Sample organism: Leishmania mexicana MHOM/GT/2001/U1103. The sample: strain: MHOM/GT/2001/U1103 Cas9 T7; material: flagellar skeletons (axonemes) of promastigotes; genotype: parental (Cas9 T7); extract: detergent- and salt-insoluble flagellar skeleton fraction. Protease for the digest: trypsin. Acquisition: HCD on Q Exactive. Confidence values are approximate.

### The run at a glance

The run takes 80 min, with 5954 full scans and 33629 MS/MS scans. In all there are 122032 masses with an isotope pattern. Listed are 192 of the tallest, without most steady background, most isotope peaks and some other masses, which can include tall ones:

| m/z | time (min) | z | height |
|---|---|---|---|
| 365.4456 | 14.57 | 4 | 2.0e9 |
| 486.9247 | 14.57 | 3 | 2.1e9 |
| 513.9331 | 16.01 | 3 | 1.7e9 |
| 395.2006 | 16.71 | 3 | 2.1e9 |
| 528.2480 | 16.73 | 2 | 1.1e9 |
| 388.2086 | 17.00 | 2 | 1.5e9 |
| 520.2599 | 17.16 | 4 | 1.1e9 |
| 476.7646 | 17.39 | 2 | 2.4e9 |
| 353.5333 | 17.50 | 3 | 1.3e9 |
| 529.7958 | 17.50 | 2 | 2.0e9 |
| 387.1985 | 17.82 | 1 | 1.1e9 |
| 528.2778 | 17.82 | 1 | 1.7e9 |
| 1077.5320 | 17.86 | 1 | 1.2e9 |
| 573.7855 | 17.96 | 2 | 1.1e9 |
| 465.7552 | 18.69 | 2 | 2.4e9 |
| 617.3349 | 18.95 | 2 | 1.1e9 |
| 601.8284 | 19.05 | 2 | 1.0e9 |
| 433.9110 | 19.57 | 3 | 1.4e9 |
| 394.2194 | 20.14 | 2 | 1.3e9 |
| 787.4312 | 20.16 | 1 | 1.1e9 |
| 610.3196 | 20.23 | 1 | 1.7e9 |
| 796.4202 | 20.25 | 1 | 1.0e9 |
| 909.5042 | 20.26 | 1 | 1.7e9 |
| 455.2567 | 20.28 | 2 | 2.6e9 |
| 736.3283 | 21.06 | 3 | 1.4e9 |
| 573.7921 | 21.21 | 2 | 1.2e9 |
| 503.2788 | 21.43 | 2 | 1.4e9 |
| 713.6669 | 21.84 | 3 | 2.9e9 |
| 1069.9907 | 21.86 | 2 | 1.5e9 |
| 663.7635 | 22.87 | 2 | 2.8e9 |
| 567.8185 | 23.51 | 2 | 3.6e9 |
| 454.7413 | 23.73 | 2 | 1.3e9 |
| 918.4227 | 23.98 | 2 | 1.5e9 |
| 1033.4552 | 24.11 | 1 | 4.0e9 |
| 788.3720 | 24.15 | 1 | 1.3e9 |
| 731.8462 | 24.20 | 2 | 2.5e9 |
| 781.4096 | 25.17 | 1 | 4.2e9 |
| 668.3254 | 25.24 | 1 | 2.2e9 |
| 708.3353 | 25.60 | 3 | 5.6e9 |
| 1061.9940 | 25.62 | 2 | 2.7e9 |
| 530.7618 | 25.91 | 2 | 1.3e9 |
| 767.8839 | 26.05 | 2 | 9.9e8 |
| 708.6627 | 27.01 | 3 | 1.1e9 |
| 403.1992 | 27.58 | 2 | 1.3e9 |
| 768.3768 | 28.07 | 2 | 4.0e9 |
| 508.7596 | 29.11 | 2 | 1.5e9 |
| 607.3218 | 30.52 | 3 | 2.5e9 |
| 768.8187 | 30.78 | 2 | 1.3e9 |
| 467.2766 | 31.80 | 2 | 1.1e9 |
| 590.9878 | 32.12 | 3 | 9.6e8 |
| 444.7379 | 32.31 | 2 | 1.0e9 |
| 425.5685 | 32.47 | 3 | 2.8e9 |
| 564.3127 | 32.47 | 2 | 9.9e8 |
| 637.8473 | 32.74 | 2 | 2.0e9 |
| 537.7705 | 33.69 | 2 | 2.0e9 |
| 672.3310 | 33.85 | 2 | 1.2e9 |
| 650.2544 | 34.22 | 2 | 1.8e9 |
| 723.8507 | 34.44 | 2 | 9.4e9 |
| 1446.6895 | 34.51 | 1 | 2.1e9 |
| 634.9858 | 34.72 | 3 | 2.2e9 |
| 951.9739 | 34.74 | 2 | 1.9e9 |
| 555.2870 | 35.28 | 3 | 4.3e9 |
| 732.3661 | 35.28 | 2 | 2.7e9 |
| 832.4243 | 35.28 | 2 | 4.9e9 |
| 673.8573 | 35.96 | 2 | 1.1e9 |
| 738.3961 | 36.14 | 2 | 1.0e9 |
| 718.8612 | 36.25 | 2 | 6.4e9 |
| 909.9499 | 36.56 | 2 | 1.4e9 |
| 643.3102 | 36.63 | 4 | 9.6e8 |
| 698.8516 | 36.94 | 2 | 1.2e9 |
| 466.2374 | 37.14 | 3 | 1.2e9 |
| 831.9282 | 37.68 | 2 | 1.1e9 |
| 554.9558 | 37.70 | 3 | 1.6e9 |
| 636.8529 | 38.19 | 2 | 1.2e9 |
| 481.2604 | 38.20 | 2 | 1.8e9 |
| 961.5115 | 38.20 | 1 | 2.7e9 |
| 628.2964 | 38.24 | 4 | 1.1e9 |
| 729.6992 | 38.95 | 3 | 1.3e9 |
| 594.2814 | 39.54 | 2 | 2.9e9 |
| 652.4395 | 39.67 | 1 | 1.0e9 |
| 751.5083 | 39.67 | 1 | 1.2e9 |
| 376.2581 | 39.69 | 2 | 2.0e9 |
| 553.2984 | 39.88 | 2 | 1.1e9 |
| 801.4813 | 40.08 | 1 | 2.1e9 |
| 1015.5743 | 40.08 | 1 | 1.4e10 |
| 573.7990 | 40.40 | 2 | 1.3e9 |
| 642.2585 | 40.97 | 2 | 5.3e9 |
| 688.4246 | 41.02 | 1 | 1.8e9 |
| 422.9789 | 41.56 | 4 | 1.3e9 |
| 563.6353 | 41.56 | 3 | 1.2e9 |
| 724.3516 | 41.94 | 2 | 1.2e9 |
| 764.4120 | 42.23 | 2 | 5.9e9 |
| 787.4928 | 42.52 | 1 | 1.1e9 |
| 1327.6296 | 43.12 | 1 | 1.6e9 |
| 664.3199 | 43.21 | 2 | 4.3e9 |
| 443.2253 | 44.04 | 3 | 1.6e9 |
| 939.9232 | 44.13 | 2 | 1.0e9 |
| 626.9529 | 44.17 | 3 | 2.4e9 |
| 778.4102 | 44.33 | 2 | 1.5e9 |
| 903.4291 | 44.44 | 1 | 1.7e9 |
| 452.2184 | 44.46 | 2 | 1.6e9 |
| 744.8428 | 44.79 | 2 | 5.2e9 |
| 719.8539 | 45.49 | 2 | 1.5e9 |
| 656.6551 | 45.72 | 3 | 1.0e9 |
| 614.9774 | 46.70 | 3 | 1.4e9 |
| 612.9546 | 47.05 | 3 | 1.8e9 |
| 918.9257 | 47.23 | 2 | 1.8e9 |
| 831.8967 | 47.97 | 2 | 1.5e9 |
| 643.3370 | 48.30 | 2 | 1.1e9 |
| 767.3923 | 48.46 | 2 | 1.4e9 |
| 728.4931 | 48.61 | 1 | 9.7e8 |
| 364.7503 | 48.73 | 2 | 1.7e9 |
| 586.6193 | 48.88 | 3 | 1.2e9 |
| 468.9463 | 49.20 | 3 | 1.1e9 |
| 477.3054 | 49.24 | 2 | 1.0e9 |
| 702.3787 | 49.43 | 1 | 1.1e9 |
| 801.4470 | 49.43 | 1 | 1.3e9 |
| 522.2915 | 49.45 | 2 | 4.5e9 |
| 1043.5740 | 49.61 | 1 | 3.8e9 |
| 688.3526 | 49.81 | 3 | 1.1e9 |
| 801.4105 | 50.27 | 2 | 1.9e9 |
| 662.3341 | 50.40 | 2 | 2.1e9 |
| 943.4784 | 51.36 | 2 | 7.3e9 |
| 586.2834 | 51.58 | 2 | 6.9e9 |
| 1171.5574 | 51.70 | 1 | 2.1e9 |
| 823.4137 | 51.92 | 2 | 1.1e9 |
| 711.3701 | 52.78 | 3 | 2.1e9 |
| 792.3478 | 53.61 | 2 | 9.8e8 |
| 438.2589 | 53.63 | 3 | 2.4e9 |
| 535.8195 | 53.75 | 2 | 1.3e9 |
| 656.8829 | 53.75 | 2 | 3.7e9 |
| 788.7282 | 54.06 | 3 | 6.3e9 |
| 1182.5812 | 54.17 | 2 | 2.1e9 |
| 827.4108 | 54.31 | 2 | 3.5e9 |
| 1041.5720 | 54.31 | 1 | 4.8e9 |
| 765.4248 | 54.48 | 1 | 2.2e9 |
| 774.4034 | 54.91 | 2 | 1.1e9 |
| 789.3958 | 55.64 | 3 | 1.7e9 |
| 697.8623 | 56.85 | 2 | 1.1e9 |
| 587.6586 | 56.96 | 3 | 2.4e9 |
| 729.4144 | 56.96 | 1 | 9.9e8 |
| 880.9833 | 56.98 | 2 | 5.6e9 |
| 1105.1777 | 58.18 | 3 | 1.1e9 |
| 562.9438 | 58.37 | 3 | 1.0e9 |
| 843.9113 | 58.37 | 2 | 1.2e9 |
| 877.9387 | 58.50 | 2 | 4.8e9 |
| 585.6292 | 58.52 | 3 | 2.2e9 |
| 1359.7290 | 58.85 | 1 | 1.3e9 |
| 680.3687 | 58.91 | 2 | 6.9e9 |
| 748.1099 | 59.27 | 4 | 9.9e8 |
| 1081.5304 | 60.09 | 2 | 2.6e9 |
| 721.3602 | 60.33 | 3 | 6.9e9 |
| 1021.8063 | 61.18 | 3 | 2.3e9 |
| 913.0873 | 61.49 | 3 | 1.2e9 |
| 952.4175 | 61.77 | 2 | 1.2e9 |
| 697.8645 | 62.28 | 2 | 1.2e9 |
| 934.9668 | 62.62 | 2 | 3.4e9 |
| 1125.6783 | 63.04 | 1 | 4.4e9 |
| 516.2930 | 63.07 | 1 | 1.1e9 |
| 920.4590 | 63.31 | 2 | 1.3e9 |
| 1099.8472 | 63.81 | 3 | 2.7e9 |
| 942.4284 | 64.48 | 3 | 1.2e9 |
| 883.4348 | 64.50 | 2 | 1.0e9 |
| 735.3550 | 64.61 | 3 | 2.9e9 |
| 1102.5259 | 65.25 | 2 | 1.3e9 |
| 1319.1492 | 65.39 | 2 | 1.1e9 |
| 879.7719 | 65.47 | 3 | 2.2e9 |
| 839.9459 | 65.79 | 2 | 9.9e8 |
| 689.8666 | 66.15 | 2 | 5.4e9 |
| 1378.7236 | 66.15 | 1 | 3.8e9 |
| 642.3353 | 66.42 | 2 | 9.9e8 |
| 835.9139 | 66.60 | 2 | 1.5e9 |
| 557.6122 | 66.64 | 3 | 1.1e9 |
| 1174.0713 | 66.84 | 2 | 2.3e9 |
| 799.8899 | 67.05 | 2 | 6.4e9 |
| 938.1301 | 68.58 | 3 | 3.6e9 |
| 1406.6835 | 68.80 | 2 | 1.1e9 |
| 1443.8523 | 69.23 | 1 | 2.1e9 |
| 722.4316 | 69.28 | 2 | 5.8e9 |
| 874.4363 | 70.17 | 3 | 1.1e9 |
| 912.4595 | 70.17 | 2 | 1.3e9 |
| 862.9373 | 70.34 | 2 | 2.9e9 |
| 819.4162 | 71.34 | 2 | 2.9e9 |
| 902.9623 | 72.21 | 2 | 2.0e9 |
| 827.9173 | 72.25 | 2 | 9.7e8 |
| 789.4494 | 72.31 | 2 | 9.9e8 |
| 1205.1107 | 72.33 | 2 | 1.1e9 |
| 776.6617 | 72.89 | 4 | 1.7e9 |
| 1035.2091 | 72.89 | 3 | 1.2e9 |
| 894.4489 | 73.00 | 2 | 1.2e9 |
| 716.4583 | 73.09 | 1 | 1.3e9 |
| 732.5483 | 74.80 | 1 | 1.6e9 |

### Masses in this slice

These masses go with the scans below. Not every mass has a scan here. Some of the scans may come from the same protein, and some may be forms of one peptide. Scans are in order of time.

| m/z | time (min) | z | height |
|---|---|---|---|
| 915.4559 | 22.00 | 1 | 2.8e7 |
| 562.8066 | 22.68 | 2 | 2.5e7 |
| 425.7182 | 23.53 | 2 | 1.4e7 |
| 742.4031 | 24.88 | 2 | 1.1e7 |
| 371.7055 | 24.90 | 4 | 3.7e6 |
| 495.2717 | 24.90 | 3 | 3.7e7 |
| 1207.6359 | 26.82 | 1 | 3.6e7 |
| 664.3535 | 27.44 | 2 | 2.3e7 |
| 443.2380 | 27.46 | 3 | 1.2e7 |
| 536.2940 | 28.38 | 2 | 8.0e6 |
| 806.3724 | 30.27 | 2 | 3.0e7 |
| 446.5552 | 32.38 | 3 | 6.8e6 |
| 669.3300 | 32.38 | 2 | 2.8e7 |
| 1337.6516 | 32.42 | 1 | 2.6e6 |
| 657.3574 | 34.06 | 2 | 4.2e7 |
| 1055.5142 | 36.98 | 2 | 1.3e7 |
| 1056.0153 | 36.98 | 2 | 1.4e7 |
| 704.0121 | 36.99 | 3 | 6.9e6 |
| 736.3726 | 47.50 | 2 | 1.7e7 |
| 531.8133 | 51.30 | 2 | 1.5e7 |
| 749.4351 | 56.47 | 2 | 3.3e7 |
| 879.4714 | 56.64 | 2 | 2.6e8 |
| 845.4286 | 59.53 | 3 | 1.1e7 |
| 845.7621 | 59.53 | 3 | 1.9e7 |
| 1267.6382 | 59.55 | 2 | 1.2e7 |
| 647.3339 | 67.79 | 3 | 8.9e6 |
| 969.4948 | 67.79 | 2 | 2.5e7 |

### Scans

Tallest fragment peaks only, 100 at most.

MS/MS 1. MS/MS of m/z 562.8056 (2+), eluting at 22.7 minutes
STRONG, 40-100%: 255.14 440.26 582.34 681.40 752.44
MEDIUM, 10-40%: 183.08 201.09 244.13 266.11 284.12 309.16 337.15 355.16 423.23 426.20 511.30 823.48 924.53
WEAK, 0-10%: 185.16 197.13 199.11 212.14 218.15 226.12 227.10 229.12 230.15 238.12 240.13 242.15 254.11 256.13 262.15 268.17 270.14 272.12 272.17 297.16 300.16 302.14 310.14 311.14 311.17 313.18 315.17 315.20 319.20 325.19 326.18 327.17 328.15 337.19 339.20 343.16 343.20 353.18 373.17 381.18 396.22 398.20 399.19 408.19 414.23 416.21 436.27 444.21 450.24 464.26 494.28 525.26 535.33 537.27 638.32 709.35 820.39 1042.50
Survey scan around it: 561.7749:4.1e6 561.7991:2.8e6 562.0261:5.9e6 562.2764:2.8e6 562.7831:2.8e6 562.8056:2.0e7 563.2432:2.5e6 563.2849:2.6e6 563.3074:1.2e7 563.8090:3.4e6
Best candidate: EATAAVAAPAPR (confidence 99%)
Annotation: y6 = 582.34, y7 = 681.40, y8 = 752.44, y4 = 440.26, y2-NH3 = 255.14, y5 = 511.30, y9 = 823.48, b4-H2O = 355.16, b3-H2O = 284.12, b5-H2O = 426.20, b2 = 201.09, y4-NH3 = 423.23, b2-H2O = 183.08, y10 = 924.53, int ATA = 244.13, y2 = 272.17, int ATA-H2O = 226.12, int AAV = 242.15, b3 = 302.14, b5 = 444.21, int AAP = 240.13, b4 = 373.17, y3-NH3 = 326.18, int ATAA = 315.17, b6-H2O = 525.26, y5-NH3 = 494.28, int AAVA = 313.18, int AAPA = 311.17, int VAAP = 339.20, a5 = 416.21, int APAP = 337.19

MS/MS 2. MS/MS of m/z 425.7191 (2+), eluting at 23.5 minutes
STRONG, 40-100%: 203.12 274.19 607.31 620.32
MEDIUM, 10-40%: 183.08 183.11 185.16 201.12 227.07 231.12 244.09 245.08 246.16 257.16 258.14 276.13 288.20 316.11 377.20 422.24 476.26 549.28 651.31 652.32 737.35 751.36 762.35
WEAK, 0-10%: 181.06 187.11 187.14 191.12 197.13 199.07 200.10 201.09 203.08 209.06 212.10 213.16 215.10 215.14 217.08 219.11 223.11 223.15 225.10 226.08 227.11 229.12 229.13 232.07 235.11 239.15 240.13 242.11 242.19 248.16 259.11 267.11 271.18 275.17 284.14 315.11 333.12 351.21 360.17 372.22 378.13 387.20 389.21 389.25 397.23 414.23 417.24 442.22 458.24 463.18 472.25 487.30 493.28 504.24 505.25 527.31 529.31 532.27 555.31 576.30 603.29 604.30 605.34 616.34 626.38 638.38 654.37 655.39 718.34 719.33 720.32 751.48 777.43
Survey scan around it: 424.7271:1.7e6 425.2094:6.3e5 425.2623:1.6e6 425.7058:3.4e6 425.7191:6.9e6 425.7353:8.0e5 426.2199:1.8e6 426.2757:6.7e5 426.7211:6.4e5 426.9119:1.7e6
Best candidate: VMAC[Carbamidomethyl]TLR (confidence 99%)
Annotation: y5 = 620.32, a2 = 203.12, y6 = 751.36, b2 = 231.12, y4 = 549.28, y2 = 288.20, y3 = 389.25, y2-NH3 = 271.18, y5-NH3 = 603.29, y3-NH3 = 372.22, int AC[Carbamidomethyl]T-H2O = 315.11, int AC[Carbamidomethyl]T = 333.12, b3-H2O = 284.14

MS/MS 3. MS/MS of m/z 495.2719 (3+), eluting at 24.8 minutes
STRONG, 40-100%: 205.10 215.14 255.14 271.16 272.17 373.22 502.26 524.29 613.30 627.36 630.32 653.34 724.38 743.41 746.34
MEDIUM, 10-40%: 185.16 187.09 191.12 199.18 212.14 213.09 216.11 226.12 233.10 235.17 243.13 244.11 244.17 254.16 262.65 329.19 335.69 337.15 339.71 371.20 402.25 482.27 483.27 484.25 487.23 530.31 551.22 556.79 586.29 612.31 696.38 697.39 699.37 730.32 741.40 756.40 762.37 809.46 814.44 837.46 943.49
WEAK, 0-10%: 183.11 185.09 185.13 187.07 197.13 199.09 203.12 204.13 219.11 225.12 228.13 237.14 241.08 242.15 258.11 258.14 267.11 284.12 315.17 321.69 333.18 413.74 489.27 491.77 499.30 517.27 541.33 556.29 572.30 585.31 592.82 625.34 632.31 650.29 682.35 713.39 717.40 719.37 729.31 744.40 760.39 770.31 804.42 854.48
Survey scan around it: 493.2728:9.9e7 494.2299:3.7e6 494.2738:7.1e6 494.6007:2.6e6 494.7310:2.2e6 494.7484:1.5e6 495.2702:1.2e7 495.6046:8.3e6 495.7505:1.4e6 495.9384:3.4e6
Best candidate: RRLDEALQETPR (confidence 99%)
Annotation: b4++ = 271.16, y2-NH3 = 255.14, b5-NH3 = 653.34, y5 = 630.32, b6-NH3 = 724.38, y2 = 272.17, b4-NH3 = 524.29, y4 = 502.26, y3 = 373.22, y5-NH3 = 613.30, y6 = 743.41, b5++ = 335.69, y10++ = 586.29, y8 = 943.49, y7 = 814.44, b7-NH3 = 837.46, b6++ = 371.20, y4-H2O = 484.25, y5-H2O = 612.31, b4-NH3++ = 262.65, y2-H2O = 254.16, b6 = 741.40, b8-NH3++ = 483.27, b8++ = 491.77, int QE = 258.11, b9++ = 556.29, b7 = 854.48, b4 = 541.33, parent-H2O+++ = 489.27, int LQ = 242.15, int AL = 185.13

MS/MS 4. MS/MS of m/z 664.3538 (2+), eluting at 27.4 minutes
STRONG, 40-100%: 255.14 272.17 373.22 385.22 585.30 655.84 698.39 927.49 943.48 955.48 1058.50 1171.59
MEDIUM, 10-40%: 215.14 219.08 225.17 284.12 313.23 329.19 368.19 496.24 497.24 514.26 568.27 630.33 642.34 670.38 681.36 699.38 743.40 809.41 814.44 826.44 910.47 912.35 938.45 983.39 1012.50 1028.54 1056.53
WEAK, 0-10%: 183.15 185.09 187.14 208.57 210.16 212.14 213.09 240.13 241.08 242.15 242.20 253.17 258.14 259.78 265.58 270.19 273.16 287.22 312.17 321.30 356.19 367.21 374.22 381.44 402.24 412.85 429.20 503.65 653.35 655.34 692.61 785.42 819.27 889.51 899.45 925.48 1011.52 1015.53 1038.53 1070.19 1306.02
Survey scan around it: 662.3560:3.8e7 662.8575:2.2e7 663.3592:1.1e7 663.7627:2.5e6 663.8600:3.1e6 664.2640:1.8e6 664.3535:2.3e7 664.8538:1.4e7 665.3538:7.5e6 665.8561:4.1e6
Relative to scan 3, the neutral mass is about 156.10 Da lighter. Shared peaks include scan 3's y2, y3, y5, y6, y7 and y8. Shifted by that mass: scan 3's b4 to 385.22 (b3 here), b6 to 585.30 (b5 here), b7 to 698.39 (b6 here).
Best candidate: RLDEALQETPR (confidence 99%)
Annotation: y2-NH3 = 255.14, b3 = 385.22, y8 = 943.48, b8 = 955.48, y10 = 1171.59, parent-NH3++ = 655.84, y9 = 1058.50, y3 = 373.22, b5 = 585.30, a8 = 927.49, y2 = 272.17, b6 = 698.39, b7 = 826.44, y7 = 814.44, b4 = 514.26, b3-NH3 = 368.19, a9 = 1028.54, b9 = 1056.53, b5-NH3 = 568.27, b7-NH3 = 809.41, b8-NH3 = 938.45, b4-NH3 = 497.24, y5 = 630.33, b6-NH3 = 681.36, y6 = 743.40, parent-H2O++ = 655.34, b2 = 270.19, b9-H2O = 1038.53, b2-NH3 = 253.17, y8-H2O = 925.48, y3-NH3 = 356.19, int LDEA = 429.20, int LQ = 242.15, a2 = 242.20, b3-H2O = 367.21

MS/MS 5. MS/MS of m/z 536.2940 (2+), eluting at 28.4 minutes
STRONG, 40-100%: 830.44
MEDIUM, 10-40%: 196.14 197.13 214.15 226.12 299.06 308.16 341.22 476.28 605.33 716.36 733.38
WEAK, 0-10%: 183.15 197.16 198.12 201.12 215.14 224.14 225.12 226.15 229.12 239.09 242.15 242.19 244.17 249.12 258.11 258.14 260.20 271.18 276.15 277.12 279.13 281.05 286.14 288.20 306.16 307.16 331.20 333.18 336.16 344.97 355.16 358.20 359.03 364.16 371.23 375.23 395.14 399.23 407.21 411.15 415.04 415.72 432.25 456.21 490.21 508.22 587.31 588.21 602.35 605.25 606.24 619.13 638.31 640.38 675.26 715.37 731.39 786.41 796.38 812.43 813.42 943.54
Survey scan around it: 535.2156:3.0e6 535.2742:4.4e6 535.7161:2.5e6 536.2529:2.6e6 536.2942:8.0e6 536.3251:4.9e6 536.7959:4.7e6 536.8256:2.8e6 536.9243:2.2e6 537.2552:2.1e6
Best candidate: QLPQETSLR (confidence 99%)
Annotation: y7 = 830.44, a2 = 214.15, y6 = 733.38, y5 = 605.33, y4 = 476.28, int PQ = 226.12, y6-NH3 = 716.36, y7++ = 415.72, b2-H2O = 224.14, int PQE = 355.16, y7-NH3++ = 407.21, int PQ-CO = 198.12, y7-NH3 = 813.42, y7-H2O = 812.43, b2 = 242.15, y6-H2O = 715.37, y3 = 375.23, y5-H2O = 587.31, y2 = 288.20, y2-NH3 = 271.18, int SL = 201.12, int PQET = 456.21, b2-NH3 = 225.12, int QE = 258.11
Probable co-eluting peptide: KLVEGIVGEK, charge 2, m/z 536.33; its peaks: b2 = 242.19, y2 = 276.15, y3 = 333.18, y4 = 432.25, y6 = 602.35, y7 = 731.39, y9 = 943.54

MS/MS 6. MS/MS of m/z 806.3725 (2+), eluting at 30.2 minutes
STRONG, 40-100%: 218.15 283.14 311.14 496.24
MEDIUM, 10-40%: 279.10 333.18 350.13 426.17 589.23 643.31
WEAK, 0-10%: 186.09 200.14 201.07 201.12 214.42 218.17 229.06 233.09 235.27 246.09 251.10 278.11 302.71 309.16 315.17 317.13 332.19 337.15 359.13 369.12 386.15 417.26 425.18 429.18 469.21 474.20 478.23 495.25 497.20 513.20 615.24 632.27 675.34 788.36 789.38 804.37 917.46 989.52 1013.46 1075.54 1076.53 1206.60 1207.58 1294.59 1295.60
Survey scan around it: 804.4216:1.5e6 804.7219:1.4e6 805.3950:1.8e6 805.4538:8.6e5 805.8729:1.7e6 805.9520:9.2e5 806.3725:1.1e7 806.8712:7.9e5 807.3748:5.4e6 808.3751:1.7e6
Best candidate: MNASMSALEEENRK selected as M+2 (confidence 90%)
Annotation: b2 = 246.09, y9 isotope = 1076.53, y9 = 1075.54, y5 = 675.34, b3 = 317.13, y7 = 917.46, y6 = 804.37, b4-H2O = 386.15, y10 = 1206.60, y3 = 417.26, b2-NH3 = 229.06

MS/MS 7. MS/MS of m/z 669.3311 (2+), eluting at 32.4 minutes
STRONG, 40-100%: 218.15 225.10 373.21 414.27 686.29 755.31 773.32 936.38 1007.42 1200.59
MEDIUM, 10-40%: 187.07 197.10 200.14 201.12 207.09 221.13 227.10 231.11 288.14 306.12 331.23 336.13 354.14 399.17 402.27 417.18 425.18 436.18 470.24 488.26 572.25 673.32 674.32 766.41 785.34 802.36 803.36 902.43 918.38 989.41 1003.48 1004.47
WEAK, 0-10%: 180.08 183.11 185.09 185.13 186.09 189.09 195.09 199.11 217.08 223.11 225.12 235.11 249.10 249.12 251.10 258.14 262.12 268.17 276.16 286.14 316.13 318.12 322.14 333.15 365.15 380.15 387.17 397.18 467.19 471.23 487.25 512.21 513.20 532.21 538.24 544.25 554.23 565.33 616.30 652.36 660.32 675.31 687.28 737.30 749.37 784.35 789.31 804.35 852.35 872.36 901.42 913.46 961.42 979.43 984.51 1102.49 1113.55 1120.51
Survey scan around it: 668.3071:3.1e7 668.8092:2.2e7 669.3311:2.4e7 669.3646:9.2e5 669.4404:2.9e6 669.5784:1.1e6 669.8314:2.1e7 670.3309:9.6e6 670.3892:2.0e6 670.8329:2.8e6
Best candidate: HSEAFNSYALAK (confidence 99%)
Annotation: b2 = 225.10, b7 = 773.32, y2 = 218.15, b9 = 1007.42, b7-H2O = 755.31, b8 = 936.38, y11 = 1200.59, b6 = 686.29, b9-H2O = 989.41, y4 = 402.27, y3 = 331.23, b5 = 572.25, b8-H2O = 918.38, b4 = 425.18, a2 = 197.10, b3 = 354.14, y2-NH3 = 201.12, y2-H2O = 200.14, int NSYA = 436.18, b3-H2O = 336.13, y7 = 766.41, b2-H2O = 207.09, int SYA = 322.14, b10 = 1120.51, int SE = 217.08, y6 = 652.36, y9 = 984.51, a5 = 544.25, y10 = 1113.55, int FN = 262.12, y5 = 565.33, int NSY = 365.15, b10-H2O = 1102.49, a9 = 979.43, int AL = 185.13, int AFN = 333.15, b7++ = 387.17, parent-H2O++ = 660.32, int SE-CO = 189.09, a4 = 397.18, int SY = 251.10, int YA = 235.11, int SY-CO = 223.11
Probable co-eluting peptide: EGFTVEGENPEK, charge 2, m/z 668.31; its peaks: b2 = 187.07, y2 = 276.16, y3 = 373.21, y4 = 487.25, y5 = 616.30, y6 = 673.32, y7 = 802.36, y8 = 901.42

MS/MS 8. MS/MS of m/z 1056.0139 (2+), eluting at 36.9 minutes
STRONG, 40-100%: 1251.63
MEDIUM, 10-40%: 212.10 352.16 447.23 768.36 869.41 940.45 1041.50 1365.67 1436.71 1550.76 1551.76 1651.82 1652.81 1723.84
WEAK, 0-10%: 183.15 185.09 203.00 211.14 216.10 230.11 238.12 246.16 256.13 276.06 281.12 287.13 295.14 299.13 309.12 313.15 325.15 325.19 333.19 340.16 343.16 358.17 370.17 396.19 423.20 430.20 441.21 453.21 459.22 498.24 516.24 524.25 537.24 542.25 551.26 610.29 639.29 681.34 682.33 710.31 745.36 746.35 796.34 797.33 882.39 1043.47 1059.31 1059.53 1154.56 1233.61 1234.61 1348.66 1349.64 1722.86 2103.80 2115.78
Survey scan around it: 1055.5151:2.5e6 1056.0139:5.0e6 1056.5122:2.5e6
Best candidate: GTASAATNANPITATSAYNSAR selected as M+1 (confidence 99%)
Annotation: y12 = 1251.63, y10 = 1041.50, y13 = 1365.67, y8 = 869.41, y14 = 1436.71, y9 = 940.45, y15 isotope = 1551.76, y15 = 1550.76, y16 = 1651.82, b3-H2O = 212.10, y7 = 768.36, y4 = 447.23, b6-H2O = 441.21, b5-H2O = 370.17, y11 = 1154.56, y5 = 610.29, int ATN = 287.13, b4-H2O = 299.13, y6 = 681.34, y13-NH3 = 1348.66, b7-H2O = 542.25, y17 = 1722.86, y3 = 333.19, int AATN = 358.17, y4-NH3 = 430.20, b9 = 745.36, y12-NH3 = 1234.61, y12-H2O = 1233.61, b3 = 230.11, int NPI = 325.19, b6 = 459.22, int PI = 211.14, int TN = 216.10, y2 = 246.16, int PI-CO = 183.15

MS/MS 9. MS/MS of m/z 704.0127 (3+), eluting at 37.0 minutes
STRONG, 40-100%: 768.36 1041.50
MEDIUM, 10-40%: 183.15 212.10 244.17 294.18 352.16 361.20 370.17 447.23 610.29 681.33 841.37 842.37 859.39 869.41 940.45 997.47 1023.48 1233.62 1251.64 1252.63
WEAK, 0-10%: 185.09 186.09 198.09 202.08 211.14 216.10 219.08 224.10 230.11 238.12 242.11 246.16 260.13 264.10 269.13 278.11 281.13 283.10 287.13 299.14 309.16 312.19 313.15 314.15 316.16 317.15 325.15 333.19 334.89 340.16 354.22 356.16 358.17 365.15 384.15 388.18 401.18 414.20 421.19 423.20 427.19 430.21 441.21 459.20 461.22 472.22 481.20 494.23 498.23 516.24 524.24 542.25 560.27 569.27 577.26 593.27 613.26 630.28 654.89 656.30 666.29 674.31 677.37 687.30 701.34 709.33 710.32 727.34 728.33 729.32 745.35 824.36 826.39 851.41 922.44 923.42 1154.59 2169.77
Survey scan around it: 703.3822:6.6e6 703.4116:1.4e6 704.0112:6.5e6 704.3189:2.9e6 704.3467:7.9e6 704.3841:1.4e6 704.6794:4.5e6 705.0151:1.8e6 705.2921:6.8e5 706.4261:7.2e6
Best candidate: GTASAATNANPITATSAYNSAR (confidence 99%)
Annotation: y10 = 1041.50, y7 = 768.36, y8 = 869.41, y6 = 681.33, y9 = 940.45, y5 = 610.29, int PI-CO = 183.15, b3-H2O = 212.10, y12 = 1251.64, y10-H2O = 1023.48, y4 = 447.23, b10-H2O = 841.37, b10 = 859.39, int PIT-H2O = 294.18, b10-NH3 = 842.37, b5-H2O = 370.17, y12-H2O = 1233.62, b9 = 745.35, b3 = 230.11, y4-NH3 = 430.21, b4-H2O = 299.14, int TAS-H2O = 242.11, int TNAN = 401.18, b6-H2O = 441.21, int PI = 211.14, b9-H2O = 727.34, y3 = 333.19, y11 = 1154.59, int ATN = 287.13, int AATN = 358.17, b7-H2O = 542.25, int ATN-H2O = 269.13, y2 = 246.16, int TN = 216.10, b5 = 388.18, y5-NH3 = 593.27, int NA = 186.09, y8-H2O = 851.41, int PIT = 312.19, y9-H2O = 922.44, y3-NH3 = 316.16, b8 = 674.31, b7 = 560.27, int TN-H2O = 198.09, y9-NH3 = 923.42, int NS = 202.08, int YN = 278.11, b4 = 317.15, int TAS = 260.13, int YNS = 365.15, b8-H2O = 656.30

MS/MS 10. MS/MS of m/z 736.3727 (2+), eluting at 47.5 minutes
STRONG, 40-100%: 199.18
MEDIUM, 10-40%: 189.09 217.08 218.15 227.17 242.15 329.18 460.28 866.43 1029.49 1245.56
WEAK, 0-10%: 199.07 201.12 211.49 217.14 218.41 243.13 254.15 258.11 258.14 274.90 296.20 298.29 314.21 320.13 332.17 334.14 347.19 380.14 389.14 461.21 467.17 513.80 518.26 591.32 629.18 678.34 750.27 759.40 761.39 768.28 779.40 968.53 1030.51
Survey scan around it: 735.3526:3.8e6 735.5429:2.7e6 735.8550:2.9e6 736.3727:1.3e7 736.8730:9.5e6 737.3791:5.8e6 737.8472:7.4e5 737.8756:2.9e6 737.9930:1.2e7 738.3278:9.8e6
Best candidate: LISEYSTSMLEAK (confidence 99%)
Annotation: a2 = 199.18, y8 = 866.43, b2 = 227.17, y11 = 1245.56, int SE = 217.08, y2 = 218.15, y4 = 460.28, y9 = 1029.49, y3-H2O = 329.18, int ST = 189.09, y5 = 591.32, y6 = 678.34, y3 = 347.19, y7 = 779.40, int SEY = 380.14, int TSM = 320.13, int SMLE = 461.21, y2-NH3 = 201.12, b3 = 314.21, int SEYS = 467.17, y7-H2O = 761.39, b3-H2O = 296.20, int LE = 243.13, int SE-H2O = 199.07

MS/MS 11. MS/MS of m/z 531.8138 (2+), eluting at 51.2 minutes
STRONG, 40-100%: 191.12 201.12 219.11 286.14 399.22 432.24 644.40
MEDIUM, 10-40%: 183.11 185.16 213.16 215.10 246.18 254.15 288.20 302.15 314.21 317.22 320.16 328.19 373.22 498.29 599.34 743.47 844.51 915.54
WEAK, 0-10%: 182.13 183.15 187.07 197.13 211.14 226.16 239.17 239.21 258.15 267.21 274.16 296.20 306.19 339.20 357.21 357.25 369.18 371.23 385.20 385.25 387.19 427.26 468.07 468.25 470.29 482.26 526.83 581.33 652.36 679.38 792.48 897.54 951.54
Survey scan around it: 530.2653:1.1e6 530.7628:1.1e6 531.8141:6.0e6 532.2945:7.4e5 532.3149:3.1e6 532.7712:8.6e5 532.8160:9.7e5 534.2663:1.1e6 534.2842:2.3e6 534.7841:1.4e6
Best candidate: FATVLVDAVK (confidence 99%)
Annotation: a2 = 191.12, y6 = 644.40, b2 = 219.11, int LVDA = 399.22, y4 = 432.24, int VDA = 286.14, int TV = 201.12, b3-H2O = 302.15, int LVD = 328.19, y3 = 317.22, y8 = 844.51, y7 = 743.47, int TV-H2O = 183.11, y2 = 246.18, int VL = 213.16, int TVL = 314.21, b3 = 320.16, int VL-CO = 185.16, y9 = 915.54, int VD = 215.10, int DA = 187.07, int VDAV = 385.20, int TVL-H2O = 296.20, y9-H2O = 897.54

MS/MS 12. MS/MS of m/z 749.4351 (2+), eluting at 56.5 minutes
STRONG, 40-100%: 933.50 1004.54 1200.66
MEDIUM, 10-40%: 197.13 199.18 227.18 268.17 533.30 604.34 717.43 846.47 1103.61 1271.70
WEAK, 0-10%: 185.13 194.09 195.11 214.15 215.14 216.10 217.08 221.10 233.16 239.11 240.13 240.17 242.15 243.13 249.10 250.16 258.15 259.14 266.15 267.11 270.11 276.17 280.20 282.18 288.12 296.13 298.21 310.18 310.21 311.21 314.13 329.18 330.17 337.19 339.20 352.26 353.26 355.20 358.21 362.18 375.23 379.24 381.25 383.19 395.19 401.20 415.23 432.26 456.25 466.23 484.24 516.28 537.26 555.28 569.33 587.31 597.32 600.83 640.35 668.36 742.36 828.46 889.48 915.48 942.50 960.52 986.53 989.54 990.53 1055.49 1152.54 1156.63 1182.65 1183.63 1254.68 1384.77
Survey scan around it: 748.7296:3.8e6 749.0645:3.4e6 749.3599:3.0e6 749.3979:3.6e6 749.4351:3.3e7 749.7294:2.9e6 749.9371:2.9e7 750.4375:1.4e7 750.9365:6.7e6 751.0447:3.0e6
Best candidate: LLAPVASEIATGVTR (confidence 99%)
Annotation: y10 = 1004.54, y9 = 933.50, y12 = 1200.66, a2 = 199.18, b2 = 227.18, y7 = 717.43, y6 = 604.34, y11 = 1103.61, int PV = 197.13, int APV = 268.17, y8 = 846.47, y13 = 1271.70, y5 = 533.30, y10-H2O = 986.53, int PVASE = 484.24, y4 = 432.26, int APVA = 339.20, y2-NH3 = 259.14, b3 = 298.21, int PVAS = 355.20, y2 = 276.17, int ASE = 288.12, y9-H2O = 915.48, int PVASEI = 597.32, y8-H2O = 828.46, y12-H2O = 1182.65, int ASEI = 401.20, y12-NH3 = 1183.63, y12++ = 600.83, int LAPV = 381.25, y5-NH3 = 516.28, y4-NH3 = 415.23, int SE = 217.08, y3 = 375.23, int EI = 243.13, int ASE-H2O = 270.11, int LAP = 282.18, y6-NH3 = 587.31, int LA = 185.13, int VAS-H2O = 240.13, int VAS = 258.15, int SEI = 330.17, int ATGV = 329.18, y14 = 1384.77, y3-NH3 = 358.21, int EI-CO = 215.14, b3-H2O = 280.20

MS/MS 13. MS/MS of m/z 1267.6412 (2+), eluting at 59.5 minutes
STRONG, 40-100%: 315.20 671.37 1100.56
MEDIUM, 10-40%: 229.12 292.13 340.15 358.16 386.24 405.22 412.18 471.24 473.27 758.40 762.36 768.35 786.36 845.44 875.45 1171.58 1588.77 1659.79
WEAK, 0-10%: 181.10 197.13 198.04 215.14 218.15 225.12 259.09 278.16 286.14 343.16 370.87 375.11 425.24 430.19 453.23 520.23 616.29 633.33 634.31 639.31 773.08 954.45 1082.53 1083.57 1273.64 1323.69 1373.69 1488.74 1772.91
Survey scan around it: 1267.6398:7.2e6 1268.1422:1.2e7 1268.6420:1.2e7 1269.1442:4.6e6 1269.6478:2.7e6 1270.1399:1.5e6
Best candidate: ELDLYQLATNTTAPSASSPTSAPAK (confidence 99%)
Annotation: y12 = 1100.56, y7 = 671.37, y3 = 315.20, b3 = 358.16, b3-H2O = 340.15, y8 = 758.40, int YQ = 292.13, y9 = 845.44, int LYQ = 405.22, y17 = 1588.77, y18 = 1659.79, y13 = 1171.58, b4 = 471.24, y4 = 386.24, b6 = 762.36, b7 = 875.45, y5 = 473.27, int LD = 229.12, b2-H2O = 225.12, y15 = 1373.69, b5 = 634.31, b5-H2O = 616.29, y19 = 1772.91, b4-H2O = 453.23, y12-H2O = 1082.53, int PSASS = 430.19, y2 = 218.15, a2 = 215.14, int PSAS = 343.16

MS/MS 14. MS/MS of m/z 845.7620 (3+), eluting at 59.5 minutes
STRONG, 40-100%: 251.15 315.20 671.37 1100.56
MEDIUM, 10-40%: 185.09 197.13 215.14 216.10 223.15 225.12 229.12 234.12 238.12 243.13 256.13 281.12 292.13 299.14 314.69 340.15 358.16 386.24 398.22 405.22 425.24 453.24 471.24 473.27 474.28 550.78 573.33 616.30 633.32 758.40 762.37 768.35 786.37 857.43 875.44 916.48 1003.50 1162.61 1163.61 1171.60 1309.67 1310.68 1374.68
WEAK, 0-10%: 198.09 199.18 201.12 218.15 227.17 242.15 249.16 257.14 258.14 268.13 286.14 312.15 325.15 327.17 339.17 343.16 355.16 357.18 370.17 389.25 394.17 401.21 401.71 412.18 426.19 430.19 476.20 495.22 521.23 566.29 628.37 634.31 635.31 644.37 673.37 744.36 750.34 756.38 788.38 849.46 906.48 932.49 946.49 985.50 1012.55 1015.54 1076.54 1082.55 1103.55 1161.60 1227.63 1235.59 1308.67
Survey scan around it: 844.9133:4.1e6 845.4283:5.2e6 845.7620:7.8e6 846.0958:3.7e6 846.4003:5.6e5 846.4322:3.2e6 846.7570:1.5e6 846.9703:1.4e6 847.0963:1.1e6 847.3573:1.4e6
Best candidate: ELDLYQLATNTTAPSASSPTSAPAK selected as M+1 (confidence 80%); ELDLYQLATN[Deamidated]TTAPSASSPTSAPAK (confidence 15%)
The extra dalton could be deamidation or an isotope peak.
Annotation (first sequence): y12 = 1100.56, y3 = 315.20, y7 = 671.37, b3-H2O = 340.15, a2 = 215.14, y11 = 1003.50, b3 = 358.16, y8 = 758.40, int PS = 185.09, int YQ = 292.13, b2-H2O = 225.12, y10 = 916.48, int APS-H2O = 238.12, b4-H2O = 453.24, int TN = 216.10, int APS = 256.13, y4 = 386.24, y12++ = 550.78, y13 = 1171.60, int LD = 229.12, int LYQ = 405.22, b5-H2O = 616.30, b7 = 875.44, b4 = 471.24, b6 = 762.37, y5 = 473.27, b2 = 243.13, int PSAS = 343.16, b5 = 634.31, y2 = 218.15, int SPT-H2O = 268.13, y12-H2O = 1082.55, int TN-H2O = 198.09, int SPT = 286.14, y2-NH3 = 201.12, int PSASS = 430.19, int QL = 242.15, b8 = 946.49, y11-H2O = 985.50, int APSA = 327.17, int TAPS = 357.18

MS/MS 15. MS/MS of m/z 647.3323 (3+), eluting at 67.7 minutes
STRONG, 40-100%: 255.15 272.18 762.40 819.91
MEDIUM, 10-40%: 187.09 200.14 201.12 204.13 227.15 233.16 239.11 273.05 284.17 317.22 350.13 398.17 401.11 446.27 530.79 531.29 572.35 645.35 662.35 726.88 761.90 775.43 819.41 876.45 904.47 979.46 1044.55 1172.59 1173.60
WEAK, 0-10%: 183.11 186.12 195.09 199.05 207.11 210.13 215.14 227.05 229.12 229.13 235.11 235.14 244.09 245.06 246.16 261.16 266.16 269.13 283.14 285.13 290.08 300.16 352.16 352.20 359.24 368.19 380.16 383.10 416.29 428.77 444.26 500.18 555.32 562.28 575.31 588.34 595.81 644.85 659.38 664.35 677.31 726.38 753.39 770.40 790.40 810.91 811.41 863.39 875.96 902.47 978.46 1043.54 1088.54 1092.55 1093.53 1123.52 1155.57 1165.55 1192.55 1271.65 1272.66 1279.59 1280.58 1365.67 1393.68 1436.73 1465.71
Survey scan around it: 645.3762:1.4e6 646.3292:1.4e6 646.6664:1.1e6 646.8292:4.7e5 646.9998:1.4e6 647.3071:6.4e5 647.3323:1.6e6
Best candidate: WIDAYVERELSESLAR selected as M+3 (confidence 99%)
Annotation: y14++ isotope = 819.91, a2 = 272.18, y13++ isotope = 762.40, y15++ isotope = 876.45, y14++ = 819.41, y13++ = 761.90, y4 = 446.27, y8 = 904.47, y12++ isotope = 726.88, y6 = 662.35, y10-NH3 isotope = 1173.60, int DAY = 350.13, y11++ isotope = 645.35, y7 = 775.43, y9++ isotope = 531.29, y10-NH3 = 1172.59, y9++ = 530.79, y9-NH3 isotope = 1044.55, y9-NH3 = 1043.54, y15++ = 875.96, y5 = 575.31, y11++ = 644.85, y13-NH3++ = 753.39, y2 = 246.16, y2-NH3 = 229.13, y12++ = 726.38, y3 = 359.24, int IDA = 300.16

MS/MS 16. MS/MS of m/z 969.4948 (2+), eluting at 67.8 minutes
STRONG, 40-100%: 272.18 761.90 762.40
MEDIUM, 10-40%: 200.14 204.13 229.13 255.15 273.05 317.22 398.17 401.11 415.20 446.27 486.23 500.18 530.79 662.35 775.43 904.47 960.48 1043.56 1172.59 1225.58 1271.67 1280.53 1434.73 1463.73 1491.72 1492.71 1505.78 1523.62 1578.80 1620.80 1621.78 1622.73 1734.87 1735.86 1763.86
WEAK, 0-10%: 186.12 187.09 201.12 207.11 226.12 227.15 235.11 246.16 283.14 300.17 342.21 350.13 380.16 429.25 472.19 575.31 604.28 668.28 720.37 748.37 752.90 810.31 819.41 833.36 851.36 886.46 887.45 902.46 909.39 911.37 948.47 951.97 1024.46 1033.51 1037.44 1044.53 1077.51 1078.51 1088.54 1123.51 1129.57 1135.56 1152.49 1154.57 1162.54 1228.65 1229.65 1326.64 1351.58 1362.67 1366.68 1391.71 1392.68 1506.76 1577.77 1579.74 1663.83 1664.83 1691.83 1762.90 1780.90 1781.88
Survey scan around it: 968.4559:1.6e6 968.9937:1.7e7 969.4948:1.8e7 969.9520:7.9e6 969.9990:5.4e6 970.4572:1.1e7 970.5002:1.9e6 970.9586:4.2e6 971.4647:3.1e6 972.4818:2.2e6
Best candidate: WIDAYVERELSESLAR selected as M+1 (confidence 99%)
Annotation: y13++ isotope = 762.40, y13++ = 761.90, a2 = 272.18, y4 = 446.27, parent-NH3++ = 960.48, b3 = 415.20, y11-NH3 = 1271.67, y8 = 904.47, y9++ = 530.79, y7 = 775.43, y6 = 662.35, a15 isotope = 1735.86, y14-NH3 = 1620.80, y10-NH3 = 1172.59, b12 isotope = 1492.71, b4 = 486.23, y12-NH3 = 1434.73, a15 = 1734.87, y9-NH3 = 1043.56, b12 = 1491.72, y13-NH3 = 1505.78, y2-NH3 = 229.13, int DAY = 350.13, b15 = 1762.90, b2 = 300.17, y2 = 246.16, int AY-CO = 207.11, a14 isotope = 1664.83, b14 = 1691.83, a6 = 720.37, b9 = 1162.54, y14++ = 819.41, y8-NH3 = 887.45, a14 = 1663.83, y5 = 575.31, y8-H2O = 886.46, b6 = 748.37, y4-NH3 = 429.25, y3-NH3 = 342.21, int AY = 235.11, b11 = 1362.67, y13-H2O++ = 752.90, b8 = 1033.51, int LS = 201.12

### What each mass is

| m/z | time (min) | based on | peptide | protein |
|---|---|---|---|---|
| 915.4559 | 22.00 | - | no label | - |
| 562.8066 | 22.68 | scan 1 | EATAAVAAPAPR | Immunodominant antigen (E9APT8) |
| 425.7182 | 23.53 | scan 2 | VMAC[Carbamidomethyl]TLR | Immunodominant antigen (E9APT8) |
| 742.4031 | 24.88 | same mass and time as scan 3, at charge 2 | RRLDEALQETPR | Immunodominant antigen (E9APT8) |
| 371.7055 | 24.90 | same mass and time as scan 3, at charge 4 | RRLDEALQETPR | Immunodominant antigen (E9APT8) |
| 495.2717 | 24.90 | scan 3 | RRLDEALQETPR | Immunodominant antigen (E9APT8) |
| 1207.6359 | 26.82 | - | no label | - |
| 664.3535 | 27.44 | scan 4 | RLDEALQETPR | Immunodominant antigen (E9APT8) |
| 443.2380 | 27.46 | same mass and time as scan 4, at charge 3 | RLDEALQETPR | Immunodominant antigen (E9APT8) |
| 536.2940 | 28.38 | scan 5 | QLPQETSLR | Immunodominant antigen (E9APT8) |
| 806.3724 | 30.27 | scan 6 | MNASMSALEEENRK selected as M+2 | Immunodominant antigen (E9APT8) |
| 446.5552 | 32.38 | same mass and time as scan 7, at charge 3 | HSEAFNSYALAK | Immunodominant antigen (E9APT8) |
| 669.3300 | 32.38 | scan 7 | HSEAFNSYALAK | Immunodominant antigen (E9APT8) |
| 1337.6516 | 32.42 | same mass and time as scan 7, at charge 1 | HSEAFNSYALAK | Immunodominant antigen (E9APT8) |
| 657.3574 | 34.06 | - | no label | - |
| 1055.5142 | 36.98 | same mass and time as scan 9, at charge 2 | GTASAATNANPITATSAYNSAR | Immunodominant antigen (E9APT8) |
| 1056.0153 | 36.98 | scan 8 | GTASAATNANPITATSAYNSAR selected as M+1 | Immunodominant antigen (E9APT8) |
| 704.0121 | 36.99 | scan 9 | GTASAATNANPITATSAYNSAR | Immunodominant antigen (E9APT8) |
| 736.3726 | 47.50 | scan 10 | LISEYSTSMLEAK | Immunodominant antigen (E9APT8) |
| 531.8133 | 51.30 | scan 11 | FATVLVDAVK | Immunodominant antigen (E9APT8) |
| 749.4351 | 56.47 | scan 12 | LLAPVASEIATGVTR | Immunodominant antigen (E9APT8) |
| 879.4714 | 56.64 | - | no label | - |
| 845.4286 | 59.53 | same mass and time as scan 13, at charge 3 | ELDLYQLATNTTAPSASSPTSAPAK | Immunodominant antigen (E9APT8) |
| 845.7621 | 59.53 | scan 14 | ELDLYQLATNTTAPSASSPTSAPAK selected as M+1 (uncertain) | Immunodominant antigen (E9APT8) |
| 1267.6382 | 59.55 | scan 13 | ELDLYQLATNTTAPSASSPTSAPAK | Immunodominant antigen (E9APT8) |
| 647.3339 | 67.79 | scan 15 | WIDAYVERELSESLAR selected as M+3 | Immunodominant antigen (E9APT8) |
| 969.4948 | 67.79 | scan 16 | WIDAYVERELSESLAR selected as M+1 | Immunodominant antigen (E9APT8) |

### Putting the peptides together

- Scans 1, 2, 3, 4, 5, 6, 7, 8, 9, 10, 11, 12, 13, 14, 15 and 16: 13 peptides of Immunodominant antigen (LMXM_14_0930, E9APT8). These scans cover residues 167-179, 189-197, 217-223, 351-397, 446-467, 563-589, 621-632 and 641-670 of its 859 residues.